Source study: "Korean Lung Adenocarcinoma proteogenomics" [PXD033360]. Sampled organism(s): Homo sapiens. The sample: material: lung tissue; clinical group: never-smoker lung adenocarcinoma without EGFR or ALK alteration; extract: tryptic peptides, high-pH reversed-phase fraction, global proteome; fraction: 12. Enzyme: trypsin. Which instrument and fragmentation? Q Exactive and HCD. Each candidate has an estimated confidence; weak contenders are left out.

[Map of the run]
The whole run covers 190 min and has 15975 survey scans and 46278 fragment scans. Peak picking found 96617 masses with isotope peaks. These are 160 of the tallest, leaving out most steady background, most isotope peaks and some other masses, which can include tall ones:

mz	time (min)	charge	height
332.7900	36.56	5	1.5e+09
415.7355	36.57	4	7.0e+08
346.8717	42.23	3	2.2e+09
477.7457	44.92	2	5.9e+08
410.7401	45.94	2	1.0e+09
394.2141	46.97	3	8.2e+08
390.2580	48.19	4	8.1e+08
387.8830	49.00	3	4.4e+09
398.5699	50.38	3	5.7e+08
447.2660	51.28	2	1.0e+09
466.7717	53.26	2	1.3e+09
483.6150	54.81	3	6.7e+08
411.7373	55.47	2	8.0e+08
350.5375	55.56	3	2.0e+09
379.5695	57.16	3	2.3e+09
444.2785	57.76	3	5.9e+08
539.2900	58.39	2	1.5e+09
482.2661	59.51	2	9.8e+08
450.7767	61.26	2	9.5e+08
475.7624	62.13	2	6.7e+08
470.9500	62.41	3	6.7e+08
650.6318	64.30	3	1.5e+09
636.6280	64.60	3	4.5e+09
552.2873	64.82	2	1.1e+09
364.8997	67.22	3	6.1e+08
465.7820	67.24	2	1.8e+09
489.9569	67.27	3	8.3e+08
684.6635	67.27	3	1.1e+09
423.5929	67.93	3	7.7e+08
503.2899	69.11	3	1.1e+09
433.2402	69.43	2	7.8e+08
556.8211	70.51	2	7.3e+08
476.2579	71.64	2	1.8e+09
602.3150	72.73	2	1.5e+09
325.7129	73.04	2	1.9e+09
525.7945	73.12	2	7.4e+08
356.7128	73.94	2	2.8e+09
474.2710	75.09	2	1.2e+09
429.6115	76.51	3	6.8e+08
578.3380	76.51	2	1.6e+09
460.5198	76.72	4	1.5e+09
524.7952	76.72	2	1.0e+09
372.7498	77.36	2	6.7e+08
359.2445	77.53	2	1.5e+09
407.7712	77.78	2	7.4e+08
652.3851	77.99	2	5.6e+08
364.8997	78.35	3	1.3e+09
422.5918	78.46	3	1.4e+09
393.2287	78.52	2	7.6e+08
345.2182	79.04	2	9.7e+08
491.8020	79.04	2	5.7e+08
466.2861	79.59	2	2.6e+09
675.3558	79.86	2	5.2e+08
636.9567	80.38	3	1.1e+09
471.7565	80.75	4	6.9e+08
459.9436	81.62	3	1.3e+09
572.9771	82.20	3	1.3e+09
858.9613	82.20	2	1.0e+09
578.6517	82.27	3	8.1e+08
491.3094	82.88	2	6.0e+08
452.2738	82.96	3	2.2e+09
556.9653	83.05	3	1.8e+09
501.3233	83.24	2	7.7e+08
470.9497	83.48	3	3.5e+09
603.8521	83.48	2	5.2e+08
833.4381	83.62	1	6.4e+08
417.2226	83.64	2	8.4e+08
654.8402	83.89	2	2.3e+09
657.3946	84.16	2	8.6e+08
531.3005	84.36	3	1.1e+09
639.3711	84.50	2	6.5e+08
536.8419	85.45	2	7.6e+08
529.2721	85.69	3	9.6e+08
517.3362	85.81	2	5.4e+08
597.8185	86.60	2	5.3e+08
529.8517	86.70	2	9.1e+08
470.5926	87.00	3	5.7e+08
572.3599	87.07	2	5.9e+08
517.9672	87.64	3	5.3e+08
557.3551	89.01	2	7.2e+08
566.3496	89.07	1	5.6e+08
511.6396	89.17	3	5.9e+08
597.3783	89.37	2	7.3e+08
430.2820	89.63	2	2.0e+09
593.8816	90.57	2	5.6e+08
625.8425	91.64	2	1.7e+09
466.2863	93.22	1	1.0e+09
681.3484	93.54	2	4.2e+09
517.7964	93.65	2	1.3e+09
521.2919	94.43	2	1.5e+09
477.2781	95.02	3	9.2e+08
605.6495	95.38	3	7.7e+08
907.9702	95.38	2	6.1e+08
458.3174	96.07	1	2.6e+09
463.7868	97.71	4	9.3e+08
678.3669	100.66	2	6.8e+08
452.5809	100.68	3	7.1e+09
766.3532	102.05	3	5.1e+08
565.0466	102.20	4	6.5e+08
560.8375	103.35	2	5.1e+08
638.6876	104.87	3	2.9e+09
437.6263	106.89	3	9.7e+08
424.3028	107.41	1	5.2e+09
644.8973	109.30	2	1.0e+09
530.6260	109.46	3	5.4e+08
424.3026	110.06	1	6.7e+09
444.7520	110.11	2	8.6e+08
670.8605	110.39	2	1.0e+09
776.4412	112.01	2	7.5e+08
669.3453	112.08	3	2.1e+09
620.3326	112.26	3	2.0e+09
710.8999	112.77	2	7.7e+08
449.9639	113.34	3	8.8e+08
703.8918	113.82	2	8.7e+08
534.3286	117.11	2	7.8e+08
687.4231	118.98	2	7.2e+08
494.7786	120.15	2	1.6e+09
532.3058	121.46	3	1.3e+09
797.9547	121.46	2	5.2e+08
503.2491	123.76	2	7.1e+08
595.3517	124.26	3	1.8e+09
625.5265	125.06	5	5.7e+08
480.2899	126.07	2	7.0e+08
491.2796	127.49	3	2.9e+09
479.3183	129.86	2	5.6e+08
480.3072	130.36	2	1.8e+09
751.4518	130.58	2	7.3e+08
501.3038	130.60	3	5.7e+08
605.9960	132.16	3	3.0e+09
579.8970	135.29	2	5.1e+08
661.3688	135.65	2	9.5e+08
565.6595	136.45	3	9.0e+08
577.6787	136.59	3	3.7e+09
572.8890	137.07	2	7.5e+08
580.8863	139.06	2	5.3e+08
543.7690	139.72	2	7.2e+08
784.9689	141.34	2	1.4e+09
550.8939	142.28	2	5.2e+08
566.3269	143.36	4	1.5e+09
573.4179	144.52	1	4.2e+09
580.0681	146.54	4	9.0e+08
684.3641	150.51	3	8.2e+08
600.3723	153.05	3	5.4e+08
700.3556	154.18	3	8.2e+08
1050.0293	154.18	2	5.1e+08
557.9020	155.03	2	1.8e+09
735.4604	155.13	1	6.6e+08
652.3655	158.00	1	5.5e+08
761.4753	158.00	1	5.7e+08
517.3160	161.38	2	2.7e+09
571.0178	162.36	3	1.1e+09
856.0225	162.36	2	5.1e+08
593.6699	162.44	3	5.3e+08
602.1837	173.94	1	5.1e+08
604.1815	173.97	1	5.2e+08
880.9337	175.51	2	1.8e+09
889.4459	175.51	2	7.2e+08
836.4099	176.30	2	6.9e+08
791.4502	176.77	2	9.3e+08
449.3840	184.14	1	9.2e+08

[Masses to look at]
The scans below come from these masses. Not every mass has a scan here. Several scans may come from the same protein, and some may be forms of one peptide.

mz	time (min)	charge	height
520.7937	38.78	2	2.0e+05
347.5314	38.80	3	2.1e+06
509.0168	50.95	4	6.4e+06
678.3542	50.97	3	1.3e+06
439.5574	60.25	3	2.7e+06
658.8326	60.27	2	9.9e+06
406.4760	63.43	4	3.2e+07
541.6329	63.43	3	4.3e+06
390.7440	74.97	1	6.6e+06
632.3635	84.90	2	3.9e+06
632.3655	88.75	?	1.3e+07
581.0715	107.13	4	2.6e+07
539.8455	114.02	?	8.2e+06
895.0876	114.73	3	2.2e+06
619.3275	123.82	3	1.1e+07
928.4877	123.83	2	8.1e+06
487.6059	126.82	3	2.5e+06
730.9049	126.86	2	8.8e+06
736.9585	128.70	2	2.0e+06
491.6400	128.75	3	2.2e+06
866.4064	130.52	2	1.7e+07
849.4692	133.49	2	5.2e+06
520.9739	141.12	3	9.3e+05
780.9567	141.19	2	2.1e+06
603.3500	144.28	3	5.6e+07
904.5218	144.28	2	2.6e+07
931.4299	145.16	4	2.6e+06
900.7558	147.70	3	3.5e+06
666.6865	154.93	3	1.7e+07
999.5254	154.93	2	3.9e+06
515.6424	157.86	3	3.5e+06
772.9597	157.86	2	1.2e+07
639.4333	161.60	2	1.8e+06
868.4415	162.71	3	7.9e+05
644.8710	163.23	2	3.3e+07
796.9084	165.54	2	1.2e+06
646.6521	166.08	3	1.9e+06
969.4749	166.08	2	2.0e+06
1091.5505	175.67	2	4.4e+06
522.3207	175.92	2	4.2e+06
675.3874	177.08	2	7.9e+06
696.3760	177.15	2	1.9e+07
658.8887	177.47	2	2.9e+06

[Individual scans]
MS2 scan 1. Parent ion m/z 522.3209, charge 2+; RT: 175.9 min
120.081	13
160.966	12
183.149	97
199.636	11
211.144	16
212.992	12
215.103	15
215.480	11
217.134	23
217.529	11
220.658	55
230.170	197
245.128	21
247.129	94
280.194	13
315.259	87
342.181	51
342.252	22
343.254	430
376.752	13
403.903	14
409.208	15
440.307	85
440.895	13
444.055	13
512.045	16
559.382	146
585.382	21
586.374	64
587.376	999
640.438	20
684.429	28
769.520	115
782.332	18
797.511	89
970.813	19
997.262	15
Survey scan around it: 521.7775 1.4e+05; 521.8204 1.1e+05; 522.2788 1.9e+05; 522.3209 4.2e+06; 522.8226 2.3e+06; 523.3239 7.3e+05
Shortlist:
1. [TMT6plex]-LPFPIID (90%)
Protein: Peroxiredoxin-6 (PRDX6, P30041)
Peak assignments: 120.081 = F immonium, 183.149 = PI-CO internal, 211.144 = PI internal, 217.134 = PF-CO internal, 230.170 = intact tag, 245.128 = PF internal, 247.129 = y2, 315.259 = a1, 342.181 = PFP internal, 343.254 = b1, 440.307 = b2, 559.382 = a3, 587.376 = b3, 684.429 = b4, 769.520 = a5, 797.511 = b5

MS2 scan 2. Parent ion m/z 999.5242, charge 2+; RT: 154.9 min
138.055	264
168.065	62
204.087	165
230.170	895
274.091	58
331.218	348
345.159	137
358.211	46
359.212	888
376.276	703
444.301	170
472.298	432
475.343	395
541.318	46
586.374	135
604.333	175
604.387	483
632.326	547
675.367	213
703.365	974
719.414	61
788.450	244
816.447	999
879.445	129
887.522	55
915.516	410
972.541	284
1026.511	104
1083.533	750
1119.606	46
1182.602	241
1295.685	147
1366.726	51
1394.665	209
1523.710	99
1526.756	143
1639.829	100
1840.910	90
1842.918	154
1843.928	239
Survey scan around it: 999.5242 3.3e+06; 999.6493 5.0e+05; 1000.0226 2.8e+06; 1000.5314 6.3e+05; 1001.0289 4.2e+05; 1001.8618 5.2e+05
Shortlist:
1. [TMT6plex]-EIC[Carbamidomethyl]ALVGFC[Carbamidomethyl]DEVK[TMT6plex] (99%)
Protein: Prosaposin (PSAP, P07602)
Peak assignments: 230.170 = intact tag, 331.218 = a1, 345.159 = IC[Carbamidomethyl]A internal, 359.212 = b1, 376.276 = y1, 444.301 = a2, 472.298 = b2, 475.343 = y2, 586.374 = y3-H2O, 604.333 = a3, 604.387 = y3, 632.326 = b3, 675.367 = a4, 703.365 = b4, 719.414 = y4, 788.450 = a5, 816.447 = b5, 879.445 = y5, 887.522 = a6, 915.516 = b6, 972.541 = b7, 1026.511 = y6, 1083.533 = y7, 1119.606 = b8, 1182.602 = y8, 1295.685 = y9, 1366.726 = y10, 1394.665 = b10, 1523.710 = b11, 1526.756 = y11, 1639.829 = y12

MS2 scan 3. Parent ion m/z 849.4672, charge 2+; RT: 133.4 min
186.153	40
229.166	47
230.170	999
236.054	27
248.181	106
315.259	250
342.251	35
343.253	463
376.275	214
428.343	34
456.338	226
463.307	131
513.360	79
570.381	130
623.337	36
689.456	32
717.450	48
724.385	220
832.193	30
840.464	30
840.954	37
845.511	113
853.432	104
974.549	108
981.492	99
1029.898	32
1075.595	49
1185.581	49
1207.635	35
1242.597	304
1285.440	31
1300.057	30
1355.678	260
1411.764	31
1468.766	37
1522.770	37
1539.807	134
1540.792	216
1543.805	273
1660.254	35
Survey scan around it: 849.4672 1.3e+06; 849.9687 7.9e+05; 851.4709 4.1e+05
Shortlist:
1. [TMT6plex]-LLGGFQETC[Carbamidomethyl]SK[TMT6plex] (99%)
Protein: Guanine nucleotide-binding protein-like 3 (GNL3, Q9BVP2)
Peak assignments: 230.170 = intact tag, 315.259 = a1, 343.253 = b1, 376.275 = y1, 428.343 = a2, 456.338 = b2, 463.307 = y2, 513.360 = b3, 570.381 = b4, 623.337 = y3, 689.456 = a5, 717.450 = b5, 724.385 = y4, 840.464 = prec-H2O^2, 840.954 = prec-NH3^2, 845.511 = b6, 853.432 = y5, 974.549 = b7, 981.492 = y6, 1075.595 = b8, 1185.581 = y8, 1242.597 = y9, 1355.678 = y10

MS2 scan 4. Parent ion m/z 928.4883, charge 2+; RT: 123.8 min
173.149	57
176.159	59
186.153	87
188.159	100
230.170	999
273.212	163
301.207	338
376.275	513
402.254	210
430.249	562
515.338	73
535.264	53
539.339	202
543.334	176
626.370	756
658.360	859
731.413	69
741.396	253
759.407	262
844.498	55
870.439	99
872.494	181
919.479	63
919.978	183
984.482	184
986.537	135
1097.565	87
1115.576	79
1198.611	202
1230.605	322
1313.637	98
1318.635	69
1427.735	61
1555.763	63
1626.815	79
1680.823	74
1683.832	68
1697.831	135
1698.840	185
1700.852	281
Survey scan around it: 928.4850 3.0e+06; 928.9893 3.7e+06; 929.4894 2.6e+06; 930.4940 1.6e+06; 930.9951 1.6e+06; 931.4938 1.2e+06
Shortlist:
1. [TMT6plex]-AELDTLNEDSYK[TMT6plex] (99%)
Protein: 14-3-3 protein theta (YWHAQ, P27348) (or a close relative)
Peak assignments: 230.170 = intact tag, 273.212 = a1, 301.207 = b1, 376.275 = y1, 402.254 = a2, 430.249 = b2, 515.338 = a3, 539.339 = y2, 543.334 = b3, 626.370 = y3, 658.360 = b4, 731.413 = a5, 741.396 = y4, 759.407 = b5, 844.498 = a6, 870.439 = y5, 872.494 = b6, 919.479 = prec-H2O^2, 919.978 = prec-NH3^2, 984.482 = y6, 986.537 = b7, 1097.565 = y7, 1115.576 = b8, 1198.611 = y8, 1230.605 = b9, 1313.637 = y9, 1555.763 = y11

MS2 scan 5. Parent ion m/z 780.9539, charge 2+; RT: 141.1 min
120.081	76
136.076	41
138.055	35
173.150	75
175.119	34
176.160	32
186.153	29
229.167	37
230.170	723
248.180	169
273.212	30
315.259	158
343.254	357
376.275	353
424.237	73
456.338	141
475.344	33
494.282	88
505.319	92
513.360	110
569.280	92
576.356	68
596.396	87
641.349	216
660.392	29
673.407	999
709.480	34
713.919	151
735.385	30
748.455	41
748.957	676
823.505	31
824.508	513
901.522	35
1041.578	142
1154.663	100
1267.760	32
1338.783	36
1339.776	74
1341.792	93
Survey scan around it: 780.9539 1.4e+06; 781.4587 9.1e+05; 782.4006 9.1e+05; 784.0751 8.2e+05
Shortlist:
1. [TMT6plex]-LLGM[Oxidation]LDPAEK[TMT6plex] (99%)
Protein: Peroxiredoxin-6 (PRDX6, P30041)
Peak assignments: 230.170 = intact tag, 315.259 = a1, 343.254 = b1, 376.275 = y1, 456.338 = b2, 505.319 = y2, 513.360 = b3, 576.356 = y3, 596.396 = b4-CH4SO, 660.392 = b4, 673.407 = y4, 709.480 = b5-CH4SO, 748.957 = prec-CH4SO^2, 824.508 = b6-CH4SO, 901.522 = y6, 1041.578 = y8-CH4SO, 1154.663 = y9-CH4SO

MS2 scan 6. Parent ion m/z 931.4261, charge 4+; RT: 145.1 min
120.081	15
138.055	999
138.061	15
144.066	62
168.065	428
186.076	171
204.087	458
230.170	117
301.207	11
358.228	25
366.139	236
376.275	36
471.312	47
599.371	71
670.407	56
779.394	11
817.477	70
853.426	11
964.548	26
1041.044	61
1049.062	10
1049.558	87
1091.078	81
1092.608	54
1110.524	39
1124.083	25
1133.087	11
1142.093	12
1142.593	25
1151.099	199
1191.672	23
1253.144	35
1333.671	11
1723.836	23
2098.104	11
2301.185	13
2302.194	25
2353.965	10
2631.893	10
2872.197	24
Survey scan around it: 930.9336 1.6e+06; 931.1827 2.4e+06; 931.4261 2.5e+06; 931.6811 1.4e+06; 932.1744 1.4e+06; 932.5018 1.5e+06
Shortlist:
1. [TMT6plex]-AGLQAFFQVQEC[Carbamidomethyl]N[Glycan:HexNAc4Hex5]K[TMT6plex] isolated at M+2 (90%)
Protein: Ceruloplasmin (CP, P00450)
Peak assignments: 120.081 = F immonium, 138.055 = HexNAc fragment oxonium, 144.066 = HexNAc fragment oxonium, 168.065 = HexNAc-2H2O oxonium, 186.076 = HexNAc-H2O oxonium, 204.087 = HexNAc oxonium, 230.170 = intact tag, 301.207 = b1, 358.228 = b2, 366.139 = HexHexNAc oxonium, 376.275 = y1, 471.312 = b3, 599.371 = b4, 670.407 = b5, 779.394 = y4, 817.477 = b6, 964.548 = b7, 1049.558 = Y0^2, 1092.608 = b8, 1151.099 = Y1^2, 1191.672 = b9, 1333.671 = Y3^2, 2098.104 = Y0, 2301.185 = Y1, 2302.194 = Y1 M+1

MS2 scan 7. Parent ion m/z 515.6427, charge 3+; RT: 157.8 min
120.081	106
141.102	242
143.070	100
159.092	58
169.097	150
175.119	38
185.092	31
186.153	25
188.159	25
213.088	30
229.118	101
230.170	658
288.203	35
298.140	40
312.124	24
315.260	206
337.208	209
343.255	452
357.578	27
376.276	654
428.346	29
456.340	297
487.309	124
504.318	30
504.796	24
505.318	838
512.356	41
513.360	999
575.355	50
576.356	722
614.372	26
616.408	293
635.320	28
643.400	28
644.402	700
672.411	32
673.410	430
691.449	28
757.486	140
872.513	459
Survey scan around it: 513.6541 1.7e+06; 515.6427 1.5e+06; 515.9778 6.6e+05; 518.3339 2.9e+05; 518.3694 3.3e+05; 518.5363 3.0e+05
Compared with scan 5, the neutral mass is about 15.99 Da lighter. Shared peaks include scan 5's b1, b2, b3, y1, y2, y3 and y4. Moved by the same mass: that scan's b4 to 644.402.
Shortlist:
1. [TMT6plex]-LLGMLDPAEK[TMT6plex] (99%)
Protein: Peroxiredoxin-6 (PRDX6, P30041)
Peak assignments: 141.102 = PA-CO internal, 169.097 = PA internal, 185.092 = DP-CO internal, 213.088 = DP internal, 229.118 = LD internal, 230.170 = intact tag, 298.140 = PAE internal, 315.260 = a1, 337.208 = y4^2, 343.255 = b1, 376.276 = y1, 428.346 = a2, 456.340 = b2, 487.309 = y2-H2O, 505.318 = y2, 513.360 = b3, 576.356 = y3, 616.408 = a4, 644.402 = b4, 673.410 = y4, 757.486 = b5, 872.513 = b6

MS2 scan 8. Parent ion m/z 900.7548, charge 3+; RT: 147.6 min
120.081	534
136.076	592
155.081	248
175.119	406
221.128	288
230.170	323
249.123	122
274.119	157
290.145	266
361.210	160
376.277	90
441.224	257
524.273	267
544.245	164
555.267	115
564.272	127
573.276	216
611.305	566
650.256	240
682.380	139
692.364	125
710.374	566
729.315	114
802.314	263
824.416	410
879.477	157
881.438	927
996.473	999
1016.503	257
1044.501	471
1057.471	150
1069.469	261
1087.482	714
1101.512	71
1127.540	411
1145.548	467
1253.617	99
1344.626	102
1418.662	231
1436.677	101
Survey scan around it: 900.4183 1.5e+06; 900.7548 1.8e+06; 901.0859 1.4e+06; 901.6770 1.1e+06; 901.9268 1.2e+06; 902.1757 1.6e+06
Shortlist:
1. [TMT6plex]-MYSVNGYTFGSLPGLSM[Oxidation]C[Carbamidomethyl]AEDR (90%)
Protein: Ceruloplasmin (CP, P00450)
Peak assignments: 120.081 = F immonium, 136.076 = Y immonium, 155.081 = PG internal, 175.119 = y1, 221.128 = TF-CO internal, 230.170 = intact tag, 249.123 = TF internal, 290.145 = y2, 361.210 = b1, 524.273 = b2, 611.305 = b3, 650.256 = y5, 682.380 = a4, 692.364 = b4-H2O, 710.374 = b4, 824.416 = b5, 881.438 = b6, 1016.503 = a7, 1044.501 = b7, 1087.482 = y10-CH4SO, 1127.540 = b8-H2O, 1145.548 = b8, 1344.626 = y13-CH4SO, 1418.662 = b11-H2O, 1436.677 = b11

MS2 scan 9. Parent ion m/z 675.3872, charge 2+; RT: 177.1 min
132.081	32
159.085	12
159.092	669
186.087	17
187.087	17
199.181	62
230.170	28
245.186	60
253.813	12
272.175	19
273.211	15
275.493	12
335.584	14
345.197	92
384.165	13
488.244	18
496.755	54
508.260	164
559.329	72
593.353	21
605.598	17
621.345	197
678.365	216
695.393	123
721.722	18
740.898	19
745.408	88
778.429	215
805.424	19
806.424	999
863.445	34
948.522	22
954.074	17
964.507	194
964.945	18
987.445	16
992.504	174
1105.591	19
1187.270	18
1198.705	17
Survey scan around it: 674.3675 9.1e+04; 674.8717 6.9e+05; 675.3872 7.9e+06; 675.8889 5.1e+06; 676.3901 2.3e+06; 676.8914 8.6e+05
Shortlist:
1. [TMT6plex]-DYLGQWLLI (99%)
Protein: Protein SCO1 homolog, mitochondrial (SCO1, O75880)
Peak assignments: 159.092 = W immonium, 186.087 = GQ internal, 230.170 = intact tag, 245.186 = y2, 345.197 = b1, 508.260 = b2, 593.353 = a3, 621.345 = b3, 678.365 = b4, 778.429 = a5, 806.424 = b5, 964.507 = a6, 992.504 = b6, 1105.591 = b7

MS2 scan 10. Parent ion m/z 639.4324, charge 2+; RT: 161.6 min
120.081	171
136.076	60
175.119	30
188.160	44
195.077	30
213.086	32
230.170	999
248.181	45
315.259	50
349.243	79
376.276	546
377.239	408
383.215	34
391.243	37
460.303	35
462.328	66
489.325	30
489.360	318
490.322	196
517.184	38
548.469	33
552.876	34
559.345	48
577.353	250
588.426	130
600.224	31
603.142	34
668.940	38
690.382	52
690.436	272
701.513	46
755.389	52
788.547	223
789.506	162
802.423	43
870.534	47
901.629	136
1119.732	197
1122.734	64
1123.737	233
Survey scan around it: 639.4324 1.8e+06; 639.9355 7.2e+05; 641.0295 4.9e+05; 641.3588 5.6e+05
Shortlist:
1. [TMT6plex]-FISLVLK[TMT6plex] (90%)
2. [TMT6plex]-FLSIVLK[TMT6plex] (10%)
Protein: Serine/threonine-protein phosphatase 6 regulatory subunit 2 (PPP6R2, O75170) (or a close relative)
Peak assignments for the leading candidate: 120.081 = F immonium, 230.170 = intact tag, 349.243 = a1, 376.276 = y1, 377.239 = b1, 462.328 = a2, 489.360 = y2, 490.322 = b2, 559.345 = b3-H2O, 577.353 = b3, 588.426 = y3, 690.436 = b4, 701.513 = y4, 788.547 = y5, 789.506 = b5, 901.629 = y6

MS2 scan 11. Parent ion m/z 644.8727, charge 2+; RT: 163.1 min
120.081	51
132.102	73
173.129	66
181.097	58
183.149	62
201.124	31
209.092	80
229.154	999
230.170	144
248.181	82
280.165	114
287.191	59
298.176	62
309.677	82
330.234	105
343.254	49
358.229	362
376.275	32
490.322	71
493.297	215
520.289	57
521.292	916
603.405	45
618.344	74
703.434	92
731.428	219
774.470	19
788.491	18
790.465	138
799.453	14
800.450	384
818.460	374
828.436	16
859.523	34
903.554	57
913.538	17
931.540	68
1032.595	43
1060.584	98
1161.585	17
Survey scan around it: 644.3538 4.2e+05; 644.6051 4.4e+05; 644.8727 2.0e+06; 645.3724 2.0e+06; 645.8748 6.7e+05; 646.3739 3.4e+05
Shortlist:
1. [TMT6plex]-GAYPLSIEPI (99%)
Protein: Ceruloplasmin (CP, P00450)
Peak assignments: 132.102 = y1, 173.129 = LS-CO internal, 201.124 = LS internal, 229.154 = y2, 230.170 = intact tag, 280.165 = PLS-H2O internal, 287.191 = b1, 298.176 = PLS internal, 330.234 = a2, 358.229 = b2, 493.297 = a3, 521.292 = b3, 618.344 = b4, 703.434 = a5, 731.428 = b5, 790.465 = a6, 800.450 = b6-H2O, 818.460 = b6, 903.554 = a7, 913.538 = b7-H2O, 931.540 = b7, 1032.595 = a8, 1060.584 = b8

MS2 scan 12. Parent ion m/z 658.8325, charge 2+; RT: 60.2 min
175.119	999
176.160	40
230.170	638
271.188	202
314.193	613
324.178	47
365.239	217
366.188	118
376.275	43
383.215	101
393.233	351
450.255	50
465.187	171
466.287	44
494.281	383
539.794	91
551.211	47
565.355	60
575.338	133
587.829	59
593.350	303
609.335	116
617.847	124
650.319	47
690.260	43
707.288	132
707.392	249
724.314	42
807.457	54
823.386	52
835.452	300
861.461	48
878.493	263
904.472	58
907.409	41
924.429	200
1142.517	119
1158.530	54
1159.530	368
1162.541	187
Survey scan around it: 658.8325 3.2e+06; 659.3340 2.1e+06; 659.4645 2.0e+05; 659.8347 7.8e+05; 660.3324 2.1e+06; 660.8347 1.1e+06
Shortlist:
1. [TMT6plex]-YTVNQC[Trioxidation]RR (90%)
Protein: Ceruloplasmin (CP, P00450)
Peak assignments: 175.119 = y1, 230.170 = intact tag, 314.193 = y2-NH3, 365.239 = a1, 393.233 = b1, 465.187 = y3-NH3, 466.287 = a2, 494.281 = b2, 565.355 = a3, 575.338 = b3-H2O, 593.350 = b3, 650.319 = prec-NH3^2, 707.288 = y5-NH3, 707.392 = b4, 724.314 = y5, 807.457 = a5, 823.386 = y6, 835.452 = b5, 907.409 = y7-NH3, 924.429 = y7

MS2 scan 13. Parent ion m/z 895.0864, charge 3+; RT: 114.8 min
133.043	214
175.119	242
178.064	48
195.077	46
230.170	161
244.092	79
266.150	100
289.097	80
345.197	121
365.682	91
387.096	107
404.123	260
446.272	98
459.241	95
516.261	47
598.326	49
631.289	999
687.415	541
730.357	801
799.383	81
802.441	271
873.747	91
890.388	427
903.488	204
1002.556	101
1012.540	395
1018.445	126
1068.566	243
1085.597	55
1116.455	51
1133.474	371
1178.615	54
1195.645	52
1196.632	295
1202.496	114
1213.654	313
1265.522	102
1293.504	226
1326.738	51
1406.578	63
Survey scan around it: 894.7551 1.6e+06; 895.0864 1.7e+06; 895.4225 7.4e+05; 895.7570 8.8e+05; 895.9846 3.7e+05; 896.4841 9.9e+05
Shortlist:
1. [TMT6plex]-DNGDVC[Carbamidomethyl]QDC[Carbamidomethyl]IQM[Oxidation]VTDIQTAVR (99%)
Protein: Prosaposin (PSAP, P07602)
Peak assignments: 133.043 = C(cam) immonium, 175.119 = y1, 230.170 = intact tag, 244.092 = QD internal, 289.097 = C[Carbamidomethyl]Q internal, 345.197 = b1, 404.123 = C[Carbamidomethyl]QD internal, 446.272 = y4, 459.241 = b2, 516.261 = b3, 631.289 = b4, 687.415 = y6, 730.357 = b5, 802.441 = y7, 873.747 = prec-CH4SO^3, 890.388 = b6, 903.488 = y8, 1002.556 = y9, 1018.445 = b7, 1085.597 = y10-CH4SO, 1116.455 = b8-NH3, 1133.474 = b8, 1213.654 = y11-CH4SO, 1293.504 = b9, 1326.738 = y12-CH4SO, 1406.578 = b10

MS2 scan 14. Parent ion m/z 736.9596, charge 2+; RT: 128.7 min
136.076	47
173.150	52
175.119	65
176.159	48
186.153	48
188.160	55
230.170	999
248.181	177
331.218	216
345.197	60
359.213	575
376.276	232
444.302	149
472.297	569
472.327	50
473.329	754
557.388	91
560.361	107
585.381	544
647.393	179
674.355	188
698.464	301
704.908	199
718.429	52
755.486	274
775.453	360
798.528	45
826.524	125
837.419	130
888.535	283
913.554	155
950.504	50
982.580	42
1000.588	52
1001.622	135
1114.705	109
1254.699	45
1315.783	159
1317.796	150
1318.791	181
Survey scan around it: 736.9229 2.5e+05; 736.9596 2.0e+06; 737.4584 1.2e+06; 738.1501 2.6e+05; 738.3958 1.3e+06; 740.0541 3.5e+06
Shortlist:
1. [TMT6plex]-ELLLGASSPK[TMT6plex] (99%)
Protein: WD repeat- and FYVE domain-containing protein 4 (WDFY4, Q6ZS81)
Peak assignments: 230.170 = intact tag, 331.218 = a1, 359.213 = b1, 376.276 = y1, 444.302 = a2, 472.297 = b2, 473.329 = y2, 557.388 = a3, 560.361 = y3, 585.381 = b3, 647.393 = y4, 698.464 = b4, 718.429 = y5, 755.486 = b5, 775.453 = y6, 798.528 = a6, 826.524 = b6, 888.535 = y7, 913.554 = b7, 982.580 = b8-H2O, 1000.588 = b8, 1001.622 = y8, 1114.705 = y9

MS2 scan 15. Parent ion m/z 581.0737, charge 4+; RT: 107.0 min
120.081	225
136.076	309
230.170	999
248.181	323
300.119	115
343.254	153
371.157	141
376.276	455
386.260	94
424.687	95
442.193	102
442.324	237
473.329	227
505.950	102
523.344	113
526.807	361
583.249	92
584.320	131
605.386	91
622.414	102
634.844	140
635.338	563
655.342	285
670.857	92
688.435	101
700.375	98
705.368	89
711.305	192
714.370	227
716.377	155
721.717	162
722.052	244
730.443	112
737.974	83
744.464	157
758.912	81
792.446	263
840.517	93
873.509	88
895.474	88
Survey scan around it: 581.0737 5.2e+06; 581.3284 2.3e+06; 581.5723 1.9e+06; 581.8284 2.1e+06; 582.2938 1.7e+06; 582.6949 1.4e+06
Shortlist:
1. [TMT6plex]-LVYREYTDASFTNRK[TMT6plex] (99%)
Protein: Ceruloplasmin (CP, P00450)
Peak assignments: 120.081 = F immonium, 136.076 = Y immonium, 230.170 = intact tag, 343.254 = b1, 376.276 = y1, 442.324 = b2, 526.807 = y7^2, 584.320 = y8^2, 605.386 = b3, 634.844 = y9^2, 635.338 = b8^2, 670.857 = b9^2, 705.368 = b10-H2O^2, 714.370 = b10^2, 716.377 = y10^2, 730.443 = y4-NH3, 744.464 = b4-NH3, 873.509 = b5-NH3

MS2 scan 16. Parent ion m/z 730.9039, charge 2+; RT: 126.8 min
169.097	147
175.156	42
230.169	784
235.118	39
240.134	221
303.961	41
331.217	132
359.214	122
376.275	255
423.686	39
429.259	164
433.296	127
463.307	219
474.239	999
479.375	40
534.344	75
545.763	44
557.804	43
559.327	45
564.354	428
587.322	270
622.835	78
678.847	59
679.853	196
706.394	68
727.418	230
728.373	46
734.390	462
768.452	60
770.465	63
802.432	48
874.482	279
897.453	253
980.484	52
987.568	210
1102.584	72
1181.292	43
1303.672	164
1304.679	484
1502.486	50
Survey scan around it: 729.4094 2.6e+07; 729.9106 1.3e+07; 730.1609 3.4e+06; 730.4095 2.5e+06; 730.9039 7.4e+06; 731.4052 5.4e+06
Shortlist:
1. [TMT6plex]-EDIFYTSK[TMT6plex] (99%)
Protein: Aldo-keto reductase family 1 member C1 (AKR1C1, Q04828) (or a close relative)
Peak assignments: 230.169 = intact tag, 331.217 = a1, 359.214 = b1, 376.275 = y1, 463.307 = y2, 474.239 = b2, 559.327 = a3, 564.354 = y3, 587.322 = b3, 706.394 = a4, 727.418 = y4, 734.390 = b4, 874.482 = y5, 897.453 = b5, 980.484 = b6-H2O, 987.568 = y6

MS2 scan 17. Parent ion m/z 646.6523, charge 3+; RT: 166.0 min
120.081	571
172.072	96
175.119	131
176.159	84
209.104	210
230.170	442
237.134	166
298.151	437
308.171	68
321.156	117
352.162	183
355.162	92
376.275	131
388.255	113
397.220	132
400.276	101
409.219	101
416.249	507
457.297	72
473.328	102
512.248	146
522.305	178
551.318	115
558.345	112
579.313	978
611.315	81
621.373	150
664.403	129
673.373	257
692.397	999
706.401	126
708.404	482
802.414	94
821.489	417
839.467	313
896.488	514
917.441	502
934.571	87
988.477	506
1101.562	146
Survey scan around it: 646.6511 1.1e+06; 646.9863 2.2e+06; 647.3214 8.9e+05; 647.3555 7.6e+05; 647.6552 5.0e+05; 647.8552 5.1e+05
Shortlist:
1. [TMT6plex]-WYLFGMGNEVDVHAA (99%)
Protein: Ceruloplasmin (CP, P00450)
Peak assignments: 120.081 = F immonium, 172.072 = GN internal, 209.104 = HA internal, 230.170 = intact tag, 237.134 = VH internal, 298.151 = y3, 308.171 = VHA internal, 352.162 = DVH internal, 388.255 = a1, 397.220 = y4, 416.249 = b1, 512.248 = y5, 551.318 = a2, 579.313 = b2, 611.315 = y6, 664.403 = a3, 692.397 = b3, 839.467 = b4, 896.488 = b5

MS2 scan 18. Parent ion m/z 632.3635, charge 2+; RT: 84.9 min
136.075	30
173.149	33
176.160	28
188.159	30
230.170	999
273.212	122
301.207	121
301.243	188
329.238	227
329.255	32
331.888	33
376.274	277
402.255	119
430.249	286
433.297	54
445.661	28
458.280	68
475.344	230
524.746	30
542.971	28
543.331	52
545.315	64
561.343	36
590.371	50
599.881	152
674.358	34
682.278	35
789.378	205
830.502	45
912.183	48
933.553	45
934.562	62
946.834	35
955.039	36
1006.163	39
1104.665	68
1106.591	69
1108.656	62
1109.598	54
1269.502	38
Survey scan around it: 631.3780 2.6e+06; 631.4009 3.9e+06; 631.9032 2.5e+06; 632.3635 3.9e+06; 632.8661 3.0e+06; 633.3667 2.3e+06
Shortlist:
1. [TMT6plex]-VETDDVK[TMT6plex] (95%)
Protein: CD2-associated protein (CD2AP, Q9Y5K6)
Peak assignments: 230.170 = intact tag, 301.243 = a1, 329.238 = b1, 376.274 = y1, 458.280 = b2, 475.344 = y2, 590.371 = y3, 674.358 = b4, 789.378 = b5

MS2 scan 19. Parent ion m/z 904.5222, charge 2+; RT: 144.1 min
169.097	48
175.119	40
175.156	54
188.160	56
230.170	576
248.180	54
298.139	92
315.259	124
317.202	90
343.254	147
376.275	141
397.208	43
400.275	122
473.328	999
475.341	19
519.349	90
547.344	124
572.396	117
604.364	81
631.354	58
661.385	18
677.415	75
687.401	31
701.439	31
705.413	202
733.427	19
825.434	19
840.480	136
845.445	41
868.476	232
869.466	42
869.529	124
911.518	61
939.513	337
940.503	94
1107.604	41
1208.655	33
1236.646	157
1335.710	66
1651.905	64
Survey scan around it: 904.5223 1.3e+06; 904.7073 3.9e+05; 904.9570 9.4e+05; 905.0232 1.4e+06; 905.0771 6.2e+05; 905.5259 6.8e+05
Shortlist:
1. [TMT6plex]-LGFGTYAPAEVPK[TMT6plex] (99%)
Protein: Aldo-keto reductase family 1 member C1 (AKR1C1, Q04828) (or a close relative)
Peak assignments: 169.097 = AP internal, 230.170 = intact tag, 298.139 = PAE internal, 315.259 = a1, 343.254 = b1, 376.275 = y1, 397.208 = PAEV internal, 400.275 = b2, 473.328 = y2, 519.349 = a3, 547.344 = b3, 572.396 = y3, 604.364 = b4, 631.354 = y10^2, 677.415 = a5, 687.401 = b5-H2O, 701.439 = y4, 705.413 = b5, 840.480 = a6, 868.476 = b6, 869.529 = y6, 911.518 = a7, 939.513 = b7, 1107.604 = b9, 1208.655 = a10, 1236.646 = b10, 1335.710 = b11

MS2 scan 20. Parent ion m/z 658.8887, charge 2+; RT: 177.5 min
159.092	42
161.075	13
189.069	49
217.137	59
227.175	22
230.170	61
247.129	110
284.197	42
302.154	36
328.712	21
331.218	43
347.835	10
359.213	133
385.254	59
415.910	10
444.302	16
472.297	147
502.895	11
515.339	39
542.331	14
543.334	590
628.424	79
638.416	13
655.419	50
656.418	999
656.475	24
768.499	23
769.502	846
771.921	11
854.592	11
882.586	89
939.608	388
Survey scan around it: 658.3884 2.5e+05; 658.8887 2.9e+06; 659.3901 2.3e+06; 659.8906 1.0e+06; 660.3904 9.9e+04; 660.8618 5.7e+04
Shortlist:
1. [TMT6plex]-ELAILLGMLD (99%)
Protein: Peroxiredoxin-6 (PRDX6, P30041)
Peak assignments: 161.075 = GM-CO internal, 189.069 = GM internal, 227.175 = IL internal, 230.170 = intact tag, 247.129 = y2, 284.197 = LLG internal, 302.154 = LGM internal, 331.218 = a1, 359.213 = b1, 444.302 = a2, 472.297 = b2, 515.339 = a3, 543.334 = b3, 628.424 = a4, 656.418 = b4, 769.502 = b5, 854.592 = a6, 882.586 = b6, 939.608 = b7

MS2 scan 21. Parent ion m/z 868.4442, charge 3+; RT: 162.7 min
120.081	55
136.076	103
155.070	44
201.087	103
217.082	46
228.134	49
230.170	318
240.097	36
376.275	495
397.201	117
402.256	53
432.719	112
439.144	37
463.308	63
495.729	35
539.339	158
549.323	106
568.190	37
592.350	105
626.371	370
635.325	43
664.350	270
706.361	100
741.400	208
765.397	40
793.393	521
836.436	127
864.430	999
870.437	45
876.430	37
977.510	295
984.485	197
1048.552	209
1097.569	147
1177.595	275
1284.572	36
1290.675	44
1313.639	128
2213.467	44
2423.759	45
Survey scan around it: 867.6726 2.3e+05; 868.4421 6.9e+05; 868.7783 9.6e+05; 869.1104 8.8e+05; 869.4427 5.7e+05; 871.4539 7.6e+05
Compared with scan 4, this peptide measures about 747.35 Da heavier. The peaks in common include scan 4's y1, y2, y3, y4, y5, y6, y7 and y9. Moved by the same mass: that scan's b1 to 1048.552 (b8 here), b2 to 1177.595 (b9 here), b3 to 1290.675 (b10 here).
Shortlist:
1. [TMT6plex]-TAFDEAIAELDTLNEDSYK[TMT6plex] (99%)
Protein: 14-3-3 protein theta (YWHAQ, P27348)
Peak assignments: 120.081 = F immonium, 136.076 = Y immonium, 201.087 = EA internal, 217.082 = DT internal, 228.134 = LN internal, 230.170 = intact tag, 376.275 = y1, 402.256 = b2, 539.339 = y2, 549.323 = b3, 626.371 = y3, 664.350 = b4, 741.400 = y4, 765.397 = a5, 793.393 = b5, 836.436 = a6, 864.430 = b6, 870.437 = y5, 977.510 = b7, 984.485 = y6, 1048.552 = b8, 1097.569 = y7, 1177.595 = b9, 1290.675 = b10, 1313.639 = y9

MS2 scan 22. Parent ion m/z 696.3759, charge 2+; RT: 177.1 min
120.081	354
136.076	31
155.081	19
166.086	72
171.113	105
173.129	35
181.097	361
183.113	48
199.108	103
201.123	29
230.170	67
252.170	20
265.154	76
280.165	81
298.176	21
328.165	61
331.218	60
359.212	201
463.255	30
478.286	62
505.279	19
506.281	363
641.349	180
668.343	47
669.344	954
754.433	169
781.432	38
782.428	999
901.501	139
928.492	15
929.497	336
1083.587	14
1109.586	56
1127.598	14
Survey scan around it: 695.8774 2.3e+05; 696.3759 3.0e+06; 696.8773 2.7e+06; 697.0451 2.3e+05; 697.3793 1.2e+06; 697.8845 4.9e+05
Shortlist:
1. [TMT6plex]-EFYLFPTVF (99%)
Protein: Ceruloplasmin (CP, P00450)
Peak assignments: 120.081 = F immonium, 136.076 = Y immonium, 166.086 = y1, 171.113 = PT-CO internal, 173.129 = TV-CO internal, 181.097 = PT-H2O internal, 183.113 = TV-H2O internal, 199.108 = PT internal, 201.123 = TV internal, 230.170 = intact tag, 265.154 = y2, 280.165 = PTV-H2O internal, 298.176 = PTV internal, 331.218 = a1, 359.212 = b1, 463.255 = y4, 478.286 = a2, 506.281 = b2, 641.349 = a3, 669.344 = b3, 754.433 = a4, 782.428 = b4, 901.501 = a5, 929.497 = b5, 1109.586 = b7-H2O, 1127.598 = b7

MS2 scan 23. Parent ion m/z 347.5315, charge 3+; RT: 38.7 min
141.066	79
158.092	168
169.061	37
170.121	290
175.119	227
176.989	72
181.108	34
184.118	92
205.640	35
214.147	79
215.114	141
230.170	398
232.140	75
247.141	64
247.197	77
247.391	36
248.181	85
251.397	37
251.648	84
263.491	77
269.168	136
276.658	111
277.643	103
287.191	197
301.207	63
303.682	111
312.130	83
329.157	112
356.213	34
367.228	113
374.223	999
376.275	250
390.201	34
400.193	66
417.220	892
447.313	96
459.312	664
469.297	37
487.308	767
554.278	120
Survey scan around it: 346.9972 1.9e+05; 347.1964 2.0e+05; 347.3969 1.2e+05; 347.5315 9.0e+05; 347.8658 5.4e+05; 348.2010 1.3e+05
Shortlist:
1. [TMT6plex]-GSLHANGR (99%)
Protein: Ceruloplasmin (CP, P00450)
Peak assignments: 158.092 = y1-NH3, 175.119 = y1, 215.114 = y2-NH3, 230.170 = intact tag, 232.140 = y2, 277.643 = y5^2, 287.191 = b1, 303.682 = b4-H2O^2, 329.157 = y3-NH3, 356.213 = b2-H2O, 374.223 = b2, 400.193 = y4-NH3, 417.220 = y4, 459.312 = a3, 469.297 = b3-H2O, 487.308 = b3, 554.278 = y5

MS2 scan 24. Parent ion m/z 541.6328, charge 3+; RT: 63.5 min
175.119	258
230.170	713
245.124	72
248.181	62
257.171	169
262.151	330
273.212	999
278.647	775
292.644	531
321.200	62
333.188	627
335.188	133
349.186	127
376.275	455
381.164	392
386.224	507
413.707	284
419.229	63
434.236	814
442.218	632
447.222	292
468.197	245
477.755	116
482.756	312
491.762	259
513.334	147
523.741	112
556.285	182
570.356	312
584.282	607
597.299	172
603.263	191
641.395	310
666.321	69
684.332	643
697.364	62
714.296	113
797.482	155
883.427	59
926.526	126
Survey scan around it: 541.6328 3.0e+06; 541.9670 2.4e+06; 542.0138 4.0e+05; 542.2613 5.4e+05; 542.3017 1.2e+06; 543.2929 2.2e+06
Shortlist:
1. [TMT6plex]-GC[Carbamidomethyl]HLEGVAGHK[TMT6plex] (99%)
Protein: Endoglin (ENG, P17813)
Peak assignments: 230.170 = intact tag, 257.171 = y2^2, 292.644 = b3^2, 321.200 = y4^2, 349.186 = b4^2, 376.275 = y1, 413.707 = b5^2, 419.229 = a2, 442.218 = b6^2, 447.222 = b2, 513.334 = y2, 556.285 = a3, 570.356 = y3, 584.282 = b3, 641.395 = y4, 697.364 = b4, 797.482 = y6, 883.427 = b6, 926.526 = y7

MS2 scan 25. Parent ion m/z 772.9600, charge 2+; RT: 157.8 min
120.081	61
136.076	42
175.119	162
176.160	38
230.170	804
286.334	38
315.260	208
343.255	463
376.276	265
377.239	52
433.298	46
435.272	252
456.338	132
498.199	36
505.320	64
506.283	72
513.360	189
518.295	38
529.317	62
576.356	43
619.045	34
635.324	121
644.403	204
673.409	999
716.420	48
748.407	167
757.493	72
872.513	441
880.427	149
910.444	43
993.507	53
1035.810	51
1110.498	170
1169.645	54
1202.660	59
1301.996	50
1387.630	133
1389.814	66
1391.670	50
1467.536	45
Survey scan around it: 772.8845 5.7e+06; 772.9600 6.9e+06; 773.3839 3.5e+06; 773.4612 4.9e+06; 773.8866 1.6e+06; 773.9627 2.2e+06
The same neutral mass as scan 7, at another charge and at about the same time. The peaks in common include that scan's b2, b3, b4, b6, y1, y2, y3 and y4.
Shortlist:
1. [TMT6plex]-LLGMLDPAEK[TMT6plex] (99%)
Protein: Peroxiredoxin-6 (PRDX6, P30041)
Peak assignments: 230.170 = intact tag, 315.260 = a1, 343.255 = b1, 376.276 = y1, 456.338 = b2, 505.320 = y2, 513.360 = b3, 576.356 = y3, 644.403 = b4, 673.409 = y4, 872.513 = b6, 1169.645 = b9, 1202.660 = y9

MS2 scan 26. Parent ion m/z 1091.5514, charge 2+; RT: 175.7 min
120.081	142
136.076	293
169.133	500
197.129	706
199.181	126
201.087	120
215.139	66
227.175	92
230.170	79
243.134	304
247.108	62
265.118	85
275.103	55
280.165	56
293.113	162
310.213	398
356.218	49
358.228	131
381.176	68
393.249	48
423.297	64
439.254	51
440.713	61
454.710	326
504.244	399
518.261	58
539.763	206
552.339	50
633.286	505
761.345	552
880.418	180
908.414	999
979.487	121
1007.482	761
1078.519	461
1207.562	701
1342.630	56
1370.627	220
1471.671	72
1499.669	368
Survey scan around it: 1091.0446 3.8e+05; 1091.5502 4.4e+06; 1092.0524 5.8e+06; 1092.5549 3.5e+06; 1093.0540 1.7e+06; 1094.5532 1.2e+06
Shortlist:
1. [TMT6plex]-QC[Carbamidomethyl]DQFVAEYEPVLIEI (99%)
Protein: Prosaposin (PSAP, P07602)
Peak assignments: 120.081 = F immonium, 136.076 = Y immonium, 169.133 = PV-CO internal, 197.129 = PV internal, 199.181 = LI-CO internal, 201.087 = AE internal, 227.175 = LI internal, 230.170 = intact tag, 243.134 = y2-H2O, 265.118 = EY-CO internal, 275.103 = EY-H2O internal, 293.113 = EY internal, 310.213 = PVL internal, 356.218 = y3-H2O, 358.228 = b1, 423.297 = PVLI internal, 439.254 = EPVL internal, 518.261 = b2, 552.339 = PVLIE internal, 633.286 = b3, 761.345 = b4, 880.418 = a5, 908.414 = b5, 979.487 = a6, 1007.482 = b6, 1078.519 = b7, 1207.562 = b8, 1342.630 = a9, 1370.627 = b9, 1471.671 = a10, 1499.669 = b10

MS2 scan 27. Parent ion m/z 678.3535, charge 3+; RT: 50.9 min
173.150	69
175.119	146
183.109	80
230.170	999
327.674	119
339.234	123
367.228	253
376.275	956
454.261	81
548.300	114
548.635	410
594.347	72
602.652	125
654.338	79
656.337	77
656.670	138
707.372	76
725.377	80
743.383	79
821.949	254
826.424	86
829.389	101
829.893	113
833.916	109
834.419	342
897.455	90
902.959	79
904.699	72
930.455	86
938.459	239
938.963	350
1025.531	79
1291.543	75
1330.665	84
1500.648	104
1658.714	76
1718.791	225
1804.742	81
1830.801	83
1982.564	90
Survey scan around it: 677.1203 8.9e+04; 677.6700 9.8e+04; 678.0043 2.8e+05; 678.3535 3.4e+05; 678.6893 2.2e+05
Shortlist:
1. [TMT6plex]-HSEAATAQREEW[Dioxidation]K[TMT6plex] (90%)
Protein: Heterogeneous nuclear ribonucleoprotein D0 (HNRNPD, Q14103)
Peak assignments: 230.170 = intact tag, 327.674 = b4^2, 339.234 = a1, 367.228 = b1, 376.275 = y1, 454.261 = b2, 594.347 = y2, 654.338 = b4, 707.372 = b5-H2O, 725.377 = b5, 826.424 = b6, 829.389 = b12^2, 829.893 = b12^2 M+1, 833.916 = y12^2, 834.419 = y4-H2O, 897.455 = b7, 1025.531 = b8

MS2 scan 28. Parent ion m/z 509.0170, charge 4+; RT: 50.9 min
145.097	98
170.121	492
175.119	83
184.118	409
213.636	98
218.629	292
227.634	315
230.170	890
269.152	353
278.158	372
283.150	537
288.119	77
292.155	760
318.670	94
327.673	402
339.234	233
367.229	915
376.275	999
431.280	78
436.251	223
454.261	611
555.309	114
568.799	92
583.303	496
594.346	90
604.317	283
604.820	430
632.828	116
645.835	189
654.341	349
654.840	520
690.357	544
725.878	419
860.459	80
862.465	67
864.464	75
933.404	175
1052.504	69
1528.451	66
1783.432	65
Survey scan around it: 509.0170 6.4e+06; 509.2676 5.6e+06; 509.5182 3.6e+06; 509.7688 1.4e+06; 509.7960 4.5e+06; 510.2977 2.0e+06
The same neutral mass as scan 27, in a different charge state and at about the same time. The peaks in common include scan 27's b1, b2, b4, b4^2, y1 and y2.
Shortlist:
1. [TMT6plex]-HSEAATAQREEW[Dioxidation]K[TMT6plex] (90%)
Protein: Heterogeneous nuclear ribonucleoprotein D0 (HNRNPD, Q14103)
Peak assignments: 184.118 = b1^2, 218.629 = b2-H2O^2, 227.634 = b2^2, 230.170 = intact tag, 283.150 = b3-H2O^2, 288.119 = SEA internal, 292.155 = b3^2, 318.670 = b4-H2O^2, 327.673 = b4^2, 339.234 = a1, 367.229 = b1, 376.275 = y1, 436.251 = b2-H2O, 454.261 = b2, 555.309 = a3, 568.799 = y6^2, 583.303 = b3, 594.346 = y2, 604.317 = y7^2, 645.835 = y8-H2O^2, 654.341 = b4, 654.840 = y8^2, 690.357 = y9^2, 725.878 = y10^2

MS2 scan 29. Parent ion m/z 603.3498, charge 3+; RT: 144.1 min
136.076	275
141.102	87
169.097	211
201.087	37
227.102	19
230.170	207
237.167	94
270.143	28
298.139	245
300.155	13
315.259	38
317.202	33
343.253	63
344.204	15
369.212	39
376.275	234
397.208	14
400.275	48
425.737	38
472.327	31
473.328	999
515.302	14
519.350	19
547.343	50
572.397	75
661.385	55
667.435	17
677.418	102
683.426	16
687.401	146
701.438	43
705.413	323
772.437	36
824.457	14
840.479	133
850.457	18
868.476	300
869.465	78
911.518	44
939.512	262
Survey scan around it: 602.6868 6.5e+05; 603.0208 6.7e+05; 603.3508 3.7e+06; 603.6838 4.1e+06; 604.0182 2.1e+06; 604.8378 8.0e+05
The same neutral mass as scan 19, at another charge and at about the same time. Recurring here: scan 19's b3, b5, b6, b7, y1, y2, y3 and y4.
Shortlist:
1. [TMT6plex]-LGFGTYAPAEVPK[TMT6plex] (99%)
Protein: Aldo-keto reductase family 1 member C1 (AKR1C1, Q04828) (or a close relative)
Peak assignments: 136.076 = Y immonium, 141.102 = AP-CO internal, 169.097 = AP internal, 201.087 = AE internal, 230.170 = intact tag, 237.167 = y2^2, 298.139 = PAE internal, 300.155 = AEV internal, 315.259 = a1, 343.253 = b1, 376.275 = y1, 397.208 = PAEV internal, 400.275 = b2, 473.328 = y2, 519.350 = a3, 547.343 = b3, 572.397 = y3, 677.418 = a5, 683.426 = y4-H2O, 687.401 = b5-H2O, 701.438 = y4, 705.413 = b5, 840.479 = a6, 868.476 = b6, 911.518 = a7, 939.512 = b7

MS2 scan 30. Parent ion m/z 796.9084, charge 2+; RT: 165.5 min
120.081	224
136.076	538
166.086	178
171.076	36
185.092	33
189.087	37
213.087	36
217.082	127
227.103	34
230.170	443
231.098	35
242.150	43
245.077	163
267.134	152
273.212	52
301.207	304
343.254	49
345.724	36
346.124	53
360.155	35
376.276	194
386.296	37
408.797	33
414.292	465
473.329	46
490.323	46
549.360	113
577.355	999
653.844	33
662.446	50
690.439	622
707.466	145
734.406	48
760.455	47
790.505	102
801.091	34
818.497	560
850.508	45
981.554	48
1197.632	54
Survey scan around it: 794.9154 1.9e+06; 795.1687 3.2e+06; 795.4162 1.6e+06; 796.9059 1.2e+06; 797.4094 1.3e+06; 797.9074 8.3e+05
Shortlist:
1. [TMT6plex]-ALYLQYTDETF (99%)
Protein: Ceruloplasmin (CP, P00450)
Peak assignments: 120.081 = F immonium, 136.076 = Y immonium, 166.086 = y1, 189.087 = TD-CO internal, 213.087 = ET-H2O internal, 217.082 = TD internal, 230.170 = intact tag, 231.098 = ET internal, 242.150 = LQ internal, 245.077 = DE internal, 267.134 = y2, 273.212 = a1, 301.207 = b1, 346.124 = TDE internal, 386.296 = a2, 414.292 = b2, 549.360 = a3, 577.355 = b3, 662.446 = a4, 690.439 = b4, 790.505 = a5, 818.497 = b5, 981.554 = b6, 1197.632 = b8

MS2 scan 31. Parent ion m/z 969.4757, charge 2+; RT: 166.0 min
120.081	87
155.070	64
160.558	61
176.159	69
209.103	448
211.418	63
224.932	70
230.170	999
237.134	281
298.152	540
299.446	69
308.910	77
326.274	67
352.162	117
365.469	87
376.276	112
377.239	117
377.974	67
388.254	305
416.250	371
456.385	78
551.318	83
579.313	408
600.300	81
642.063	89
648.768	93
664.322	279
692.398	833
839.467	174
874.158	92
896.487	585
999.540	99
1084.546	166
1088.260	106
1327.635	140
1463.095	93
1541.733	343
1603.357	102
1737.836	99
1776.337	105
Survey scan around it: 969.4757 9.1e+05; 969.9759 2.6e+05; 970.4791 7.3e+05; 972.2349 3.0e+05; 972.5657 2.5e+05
The same neutral mass as scan 17, at another charge and at about the same time. The peaks in common include scan 17's b1, b2, b3, b4, b5 and y3.
Shortlist:
1. [TMT6plex]-WYLFGMGNEVDVHAA (99%)
Protein: Ceruloplasmin (CP, P00450)
Peak assignments: 120.081 = F immonium, 209.103 = HA internal, 230.170 = intact tag, 237.134 = VH internal, 298.152 = y3, 352.162 = DVH internal, 388.254 = a1, 416.250 = b1, 551.318 = a2, 579.313 = b2, 692.398 = b3, 839.467 = b4, 896.487 = b5, 1084.546 = b7, 1327.635 = b9, 1541.733 = b11

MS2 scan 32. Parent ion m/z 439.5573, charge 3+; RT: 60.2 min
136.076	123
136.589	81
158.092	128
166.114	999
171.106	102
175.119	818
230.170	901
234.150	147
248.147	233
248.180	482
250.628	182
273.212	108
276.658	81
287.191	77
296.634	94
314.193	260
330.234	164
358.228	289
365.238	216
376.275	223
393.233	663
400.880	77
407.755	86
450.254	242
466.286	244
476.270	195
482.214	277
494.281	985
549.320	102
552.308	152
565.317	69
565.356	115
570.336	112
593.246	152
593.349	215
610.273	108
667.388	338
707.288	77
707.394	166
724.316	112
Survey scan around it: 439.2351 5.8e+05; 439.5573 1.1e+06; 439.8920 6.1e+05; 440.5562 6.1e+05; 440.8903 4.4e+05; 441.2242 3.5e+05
The same neutral mass as scan 12, at another charge and at about the same time. Recurring here: scan 12's b1, b2, b3, b4, y1 and y5.
Shortlist:
1. [TMT6plex]-YTVNQC[Trioxidation]RR (90%)
Protein: Ceruloplasmin (CP, P00450)
Peak assignments: 136.076 = Y immonium, 158.092 = y1-NH3, 166.114 = y2^2, 175.119 = y1, 230.170 = intact tag, 314.193 = y2-NH3, 365.238 = a1, 393.233 = b1, 466.286 = a2, 476.270 = b2-H2O, 482.214 = y3, 494.281 = b2, 565.356 = a3, 593.246 = y4-NH3, 593.349 = b3, 610.273 = y4, 707.288 = y5-NH3, 707.394 = b4, 724.316 = y5

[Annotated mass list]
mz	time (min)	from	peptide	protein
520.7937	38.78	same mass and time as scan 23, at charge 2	[TMT6plex]-GSLHANGR	CP
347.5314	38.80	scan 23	[TMT6plex]-GSLHANGR	CP
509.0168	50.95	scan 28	[TMT6plex]-HSEAATAQREEW[Dioxidation]K[TMT6plex]	HNRNPD
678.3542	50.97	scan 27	[TMT6plex]-HSEAATAQREEW[Dioxidation]K[TMT6plex]	HNRNPD
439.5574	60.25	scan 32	[TMT6plex]-YTVNQC[Trioxidation]RR	CP
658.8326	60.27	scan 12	[TMT6plex]-YTVNQC[Trioxidation]RR	CP
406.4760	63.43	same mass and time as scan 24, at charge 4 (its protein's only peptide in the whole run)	[TMT6plex]-GC[Carbamidomethyl]HLEGVAGHK[TMT6plex]	ENG (rests on one peptide)
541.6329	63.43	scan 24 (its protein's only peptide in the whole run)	[TMT6plex]-GC[Carbamidomethyl]HLEGVAGHK[TMT6plex]	ENG (rests on one peptide)
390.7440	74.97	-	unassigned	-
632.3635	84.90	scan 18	[TMT6plex]-VETDDVK[TMT6plex]	CD2AP
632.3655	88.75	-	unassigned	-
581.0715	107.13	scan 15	[TMT6plex]-LVYREYTDASFTNRK[TMT6plex]	CP
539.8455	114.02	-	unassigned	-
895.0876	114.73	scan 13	[TMT6plex]-DNGDVC[Carbamidomethyl]QDC[Carbamidomethyl]IQM[Oxidation]VTDIQTAVR	PSAP
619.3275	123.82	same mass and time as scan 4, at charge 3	[TMT6plex]-AELDTLNEDSYK[TMT6plex]	YWHAQ (or a close relative)
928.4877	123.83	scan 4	[TMT6plex]-AELDTLNEDSYK[TMT6plex]	YWHAQ (or a close relative)
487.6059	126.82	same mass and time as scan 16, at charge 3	[TMT6plex]-EDIFYTSK[TMT6plex]	AKR1C1 (or a close relative)
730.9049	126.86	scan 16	[TMT6plex]-EDIFYTSK[TMT6plex]	AKR1C1 (or a close relative)
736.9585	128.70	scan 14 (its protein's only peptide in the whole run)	[TMT6plex]-ELLLGASSPK[TMT6plex]	WDFY4 (rests on one peptide)
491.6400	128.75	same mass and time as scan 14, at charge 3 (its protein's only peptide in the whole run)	[TMT6plex]-ELLLGASSPK[TMT6plex]	WDFY4 (rests on one peptide)
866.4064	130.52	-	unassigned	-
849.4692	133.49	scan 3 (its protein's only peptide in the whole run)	[TMT6plex]-LLGGFQETC[Carbamidomethyl]SK[TMT6plex]	GNL3 (rests on one peptide)
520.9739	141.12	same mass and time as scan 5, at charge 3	[TMT6plex]-LLGM[Oxidation]LDPAEK[TMT6plex]	PRDX6
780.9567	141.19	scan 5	[TMT6plex]-LLGM[Oxidation]LDPAEK[TMT6plex]	PRDX6
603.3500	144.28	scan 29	[TMT6plex]-LGFGTYAPAEVPK[TMT6plex]	AKR1C1 (or a close relative)
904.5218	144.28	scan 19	[TMT6plex]-LGFGTYAPAEVPK[TMT6plex]	AKR1C1 (or a close relative)
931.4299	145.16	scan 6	[TMT6plex]-AGLQAFFQVQEC[Carbamidomethyl]N[Glycan:HexNAc4Hex5]K[TMT6plex] isolated at M+2	CP
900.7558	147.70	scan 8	[TMT6plex]-MYSVNGYTFGSLPGLSM[Oxidation]C[Carbamidomethyl]AEDR	CP
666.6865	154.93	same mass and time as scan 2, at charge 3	[TMT6plex]-EIC[Carbamidomethyl]ALVGFC[Carbamidomethyl]DEVK[TMT6plex]	PSAP
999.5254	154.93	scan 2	[TMT6plex]-EIC[Carbamidomethyl]ALVGFC[Carbamidomethyl]DEVK[TMT6plex]	PSAP
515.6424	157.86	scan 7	[TMT6plex]-LLGMLDPAEK[TMT6plex]	PRDX6
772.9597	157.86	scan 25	[TMT6plex]-LLGMLDPAEK[TMT6plex]	PRDX6
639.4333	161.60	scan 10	[TMT6plex]-FISLVLK[TMT6plex]	PPP6R2 (or a close relative)
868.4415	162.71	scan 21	[TMT6plex]-TAFDEAIAELDTLNEDSYK[TMT6plex]	YWHAQ
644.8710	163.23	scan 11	[TMT6plex]-GAYPLSIEPI	CP
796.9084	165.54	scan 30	[TMT6plex]-ALYLQYTDETF	CP
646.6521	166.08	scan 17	[TMT6plex]-WYLFGMGNEVDVHAA	CP
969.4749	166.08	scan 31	[TMT6plex]-WYLFGMGNEVDVHAA	CP
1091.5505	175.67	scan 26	[TMT6plex]-QC[Carbamidomethyl]DQFVAEYEPVLIEI	PSAP
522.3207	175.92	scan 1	[TMT6plex]-LPFPIID	PRDX6
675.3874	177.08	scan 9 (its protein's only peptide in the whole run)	[TMT6plex]-DYLGQWLLI	SCO1 (rests on one peptide)
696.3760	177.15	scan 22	[TMT6plex]-EFYLFPTVF	CP
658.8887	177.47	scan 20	[TMT6plex]-ELAILLGMLD	PRDX6

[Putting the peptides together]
- Scans 1, 5, 7, 20 and 25: 3 peptides of Peroxiredoxin-6 (PRDX6, P30041). These scans cover residues 98-104 and 109-122 of its 224 residues.
- Scans 2, 13 and 26: 3 peptides of Prosaposin (PSAP, P07602). These scans cover residues 193-213, 263-275 and 450-465 of its 524 residues.
- Scans 4 and 21: 2 peptides of 14-3-3 protein theta (YWHAQ, P27348). These scans cover residues 194-212 of its 245 residues. 1 of the peptides could also come from a close relative.
- Scans 6, 8, 11, 12, 15, 17, 22, 23, 30, 31 and 32: 9 peptides of Ceruloplasmin (CP, P00450). These scans cover residues 70-80, 259-280, 283-297, 346-359, 423-437, 469-478, 563-570, 577-585 and 713-720 of its 1065 residues.
- Scans 16, 19 and 29: 2 peptides of Aldo-keto reductase family 1 member C1 (AKR1C1, Q04828). These scans cover residues 19-31 and 77-84 of its 323 residues. Each could also come from a close relative.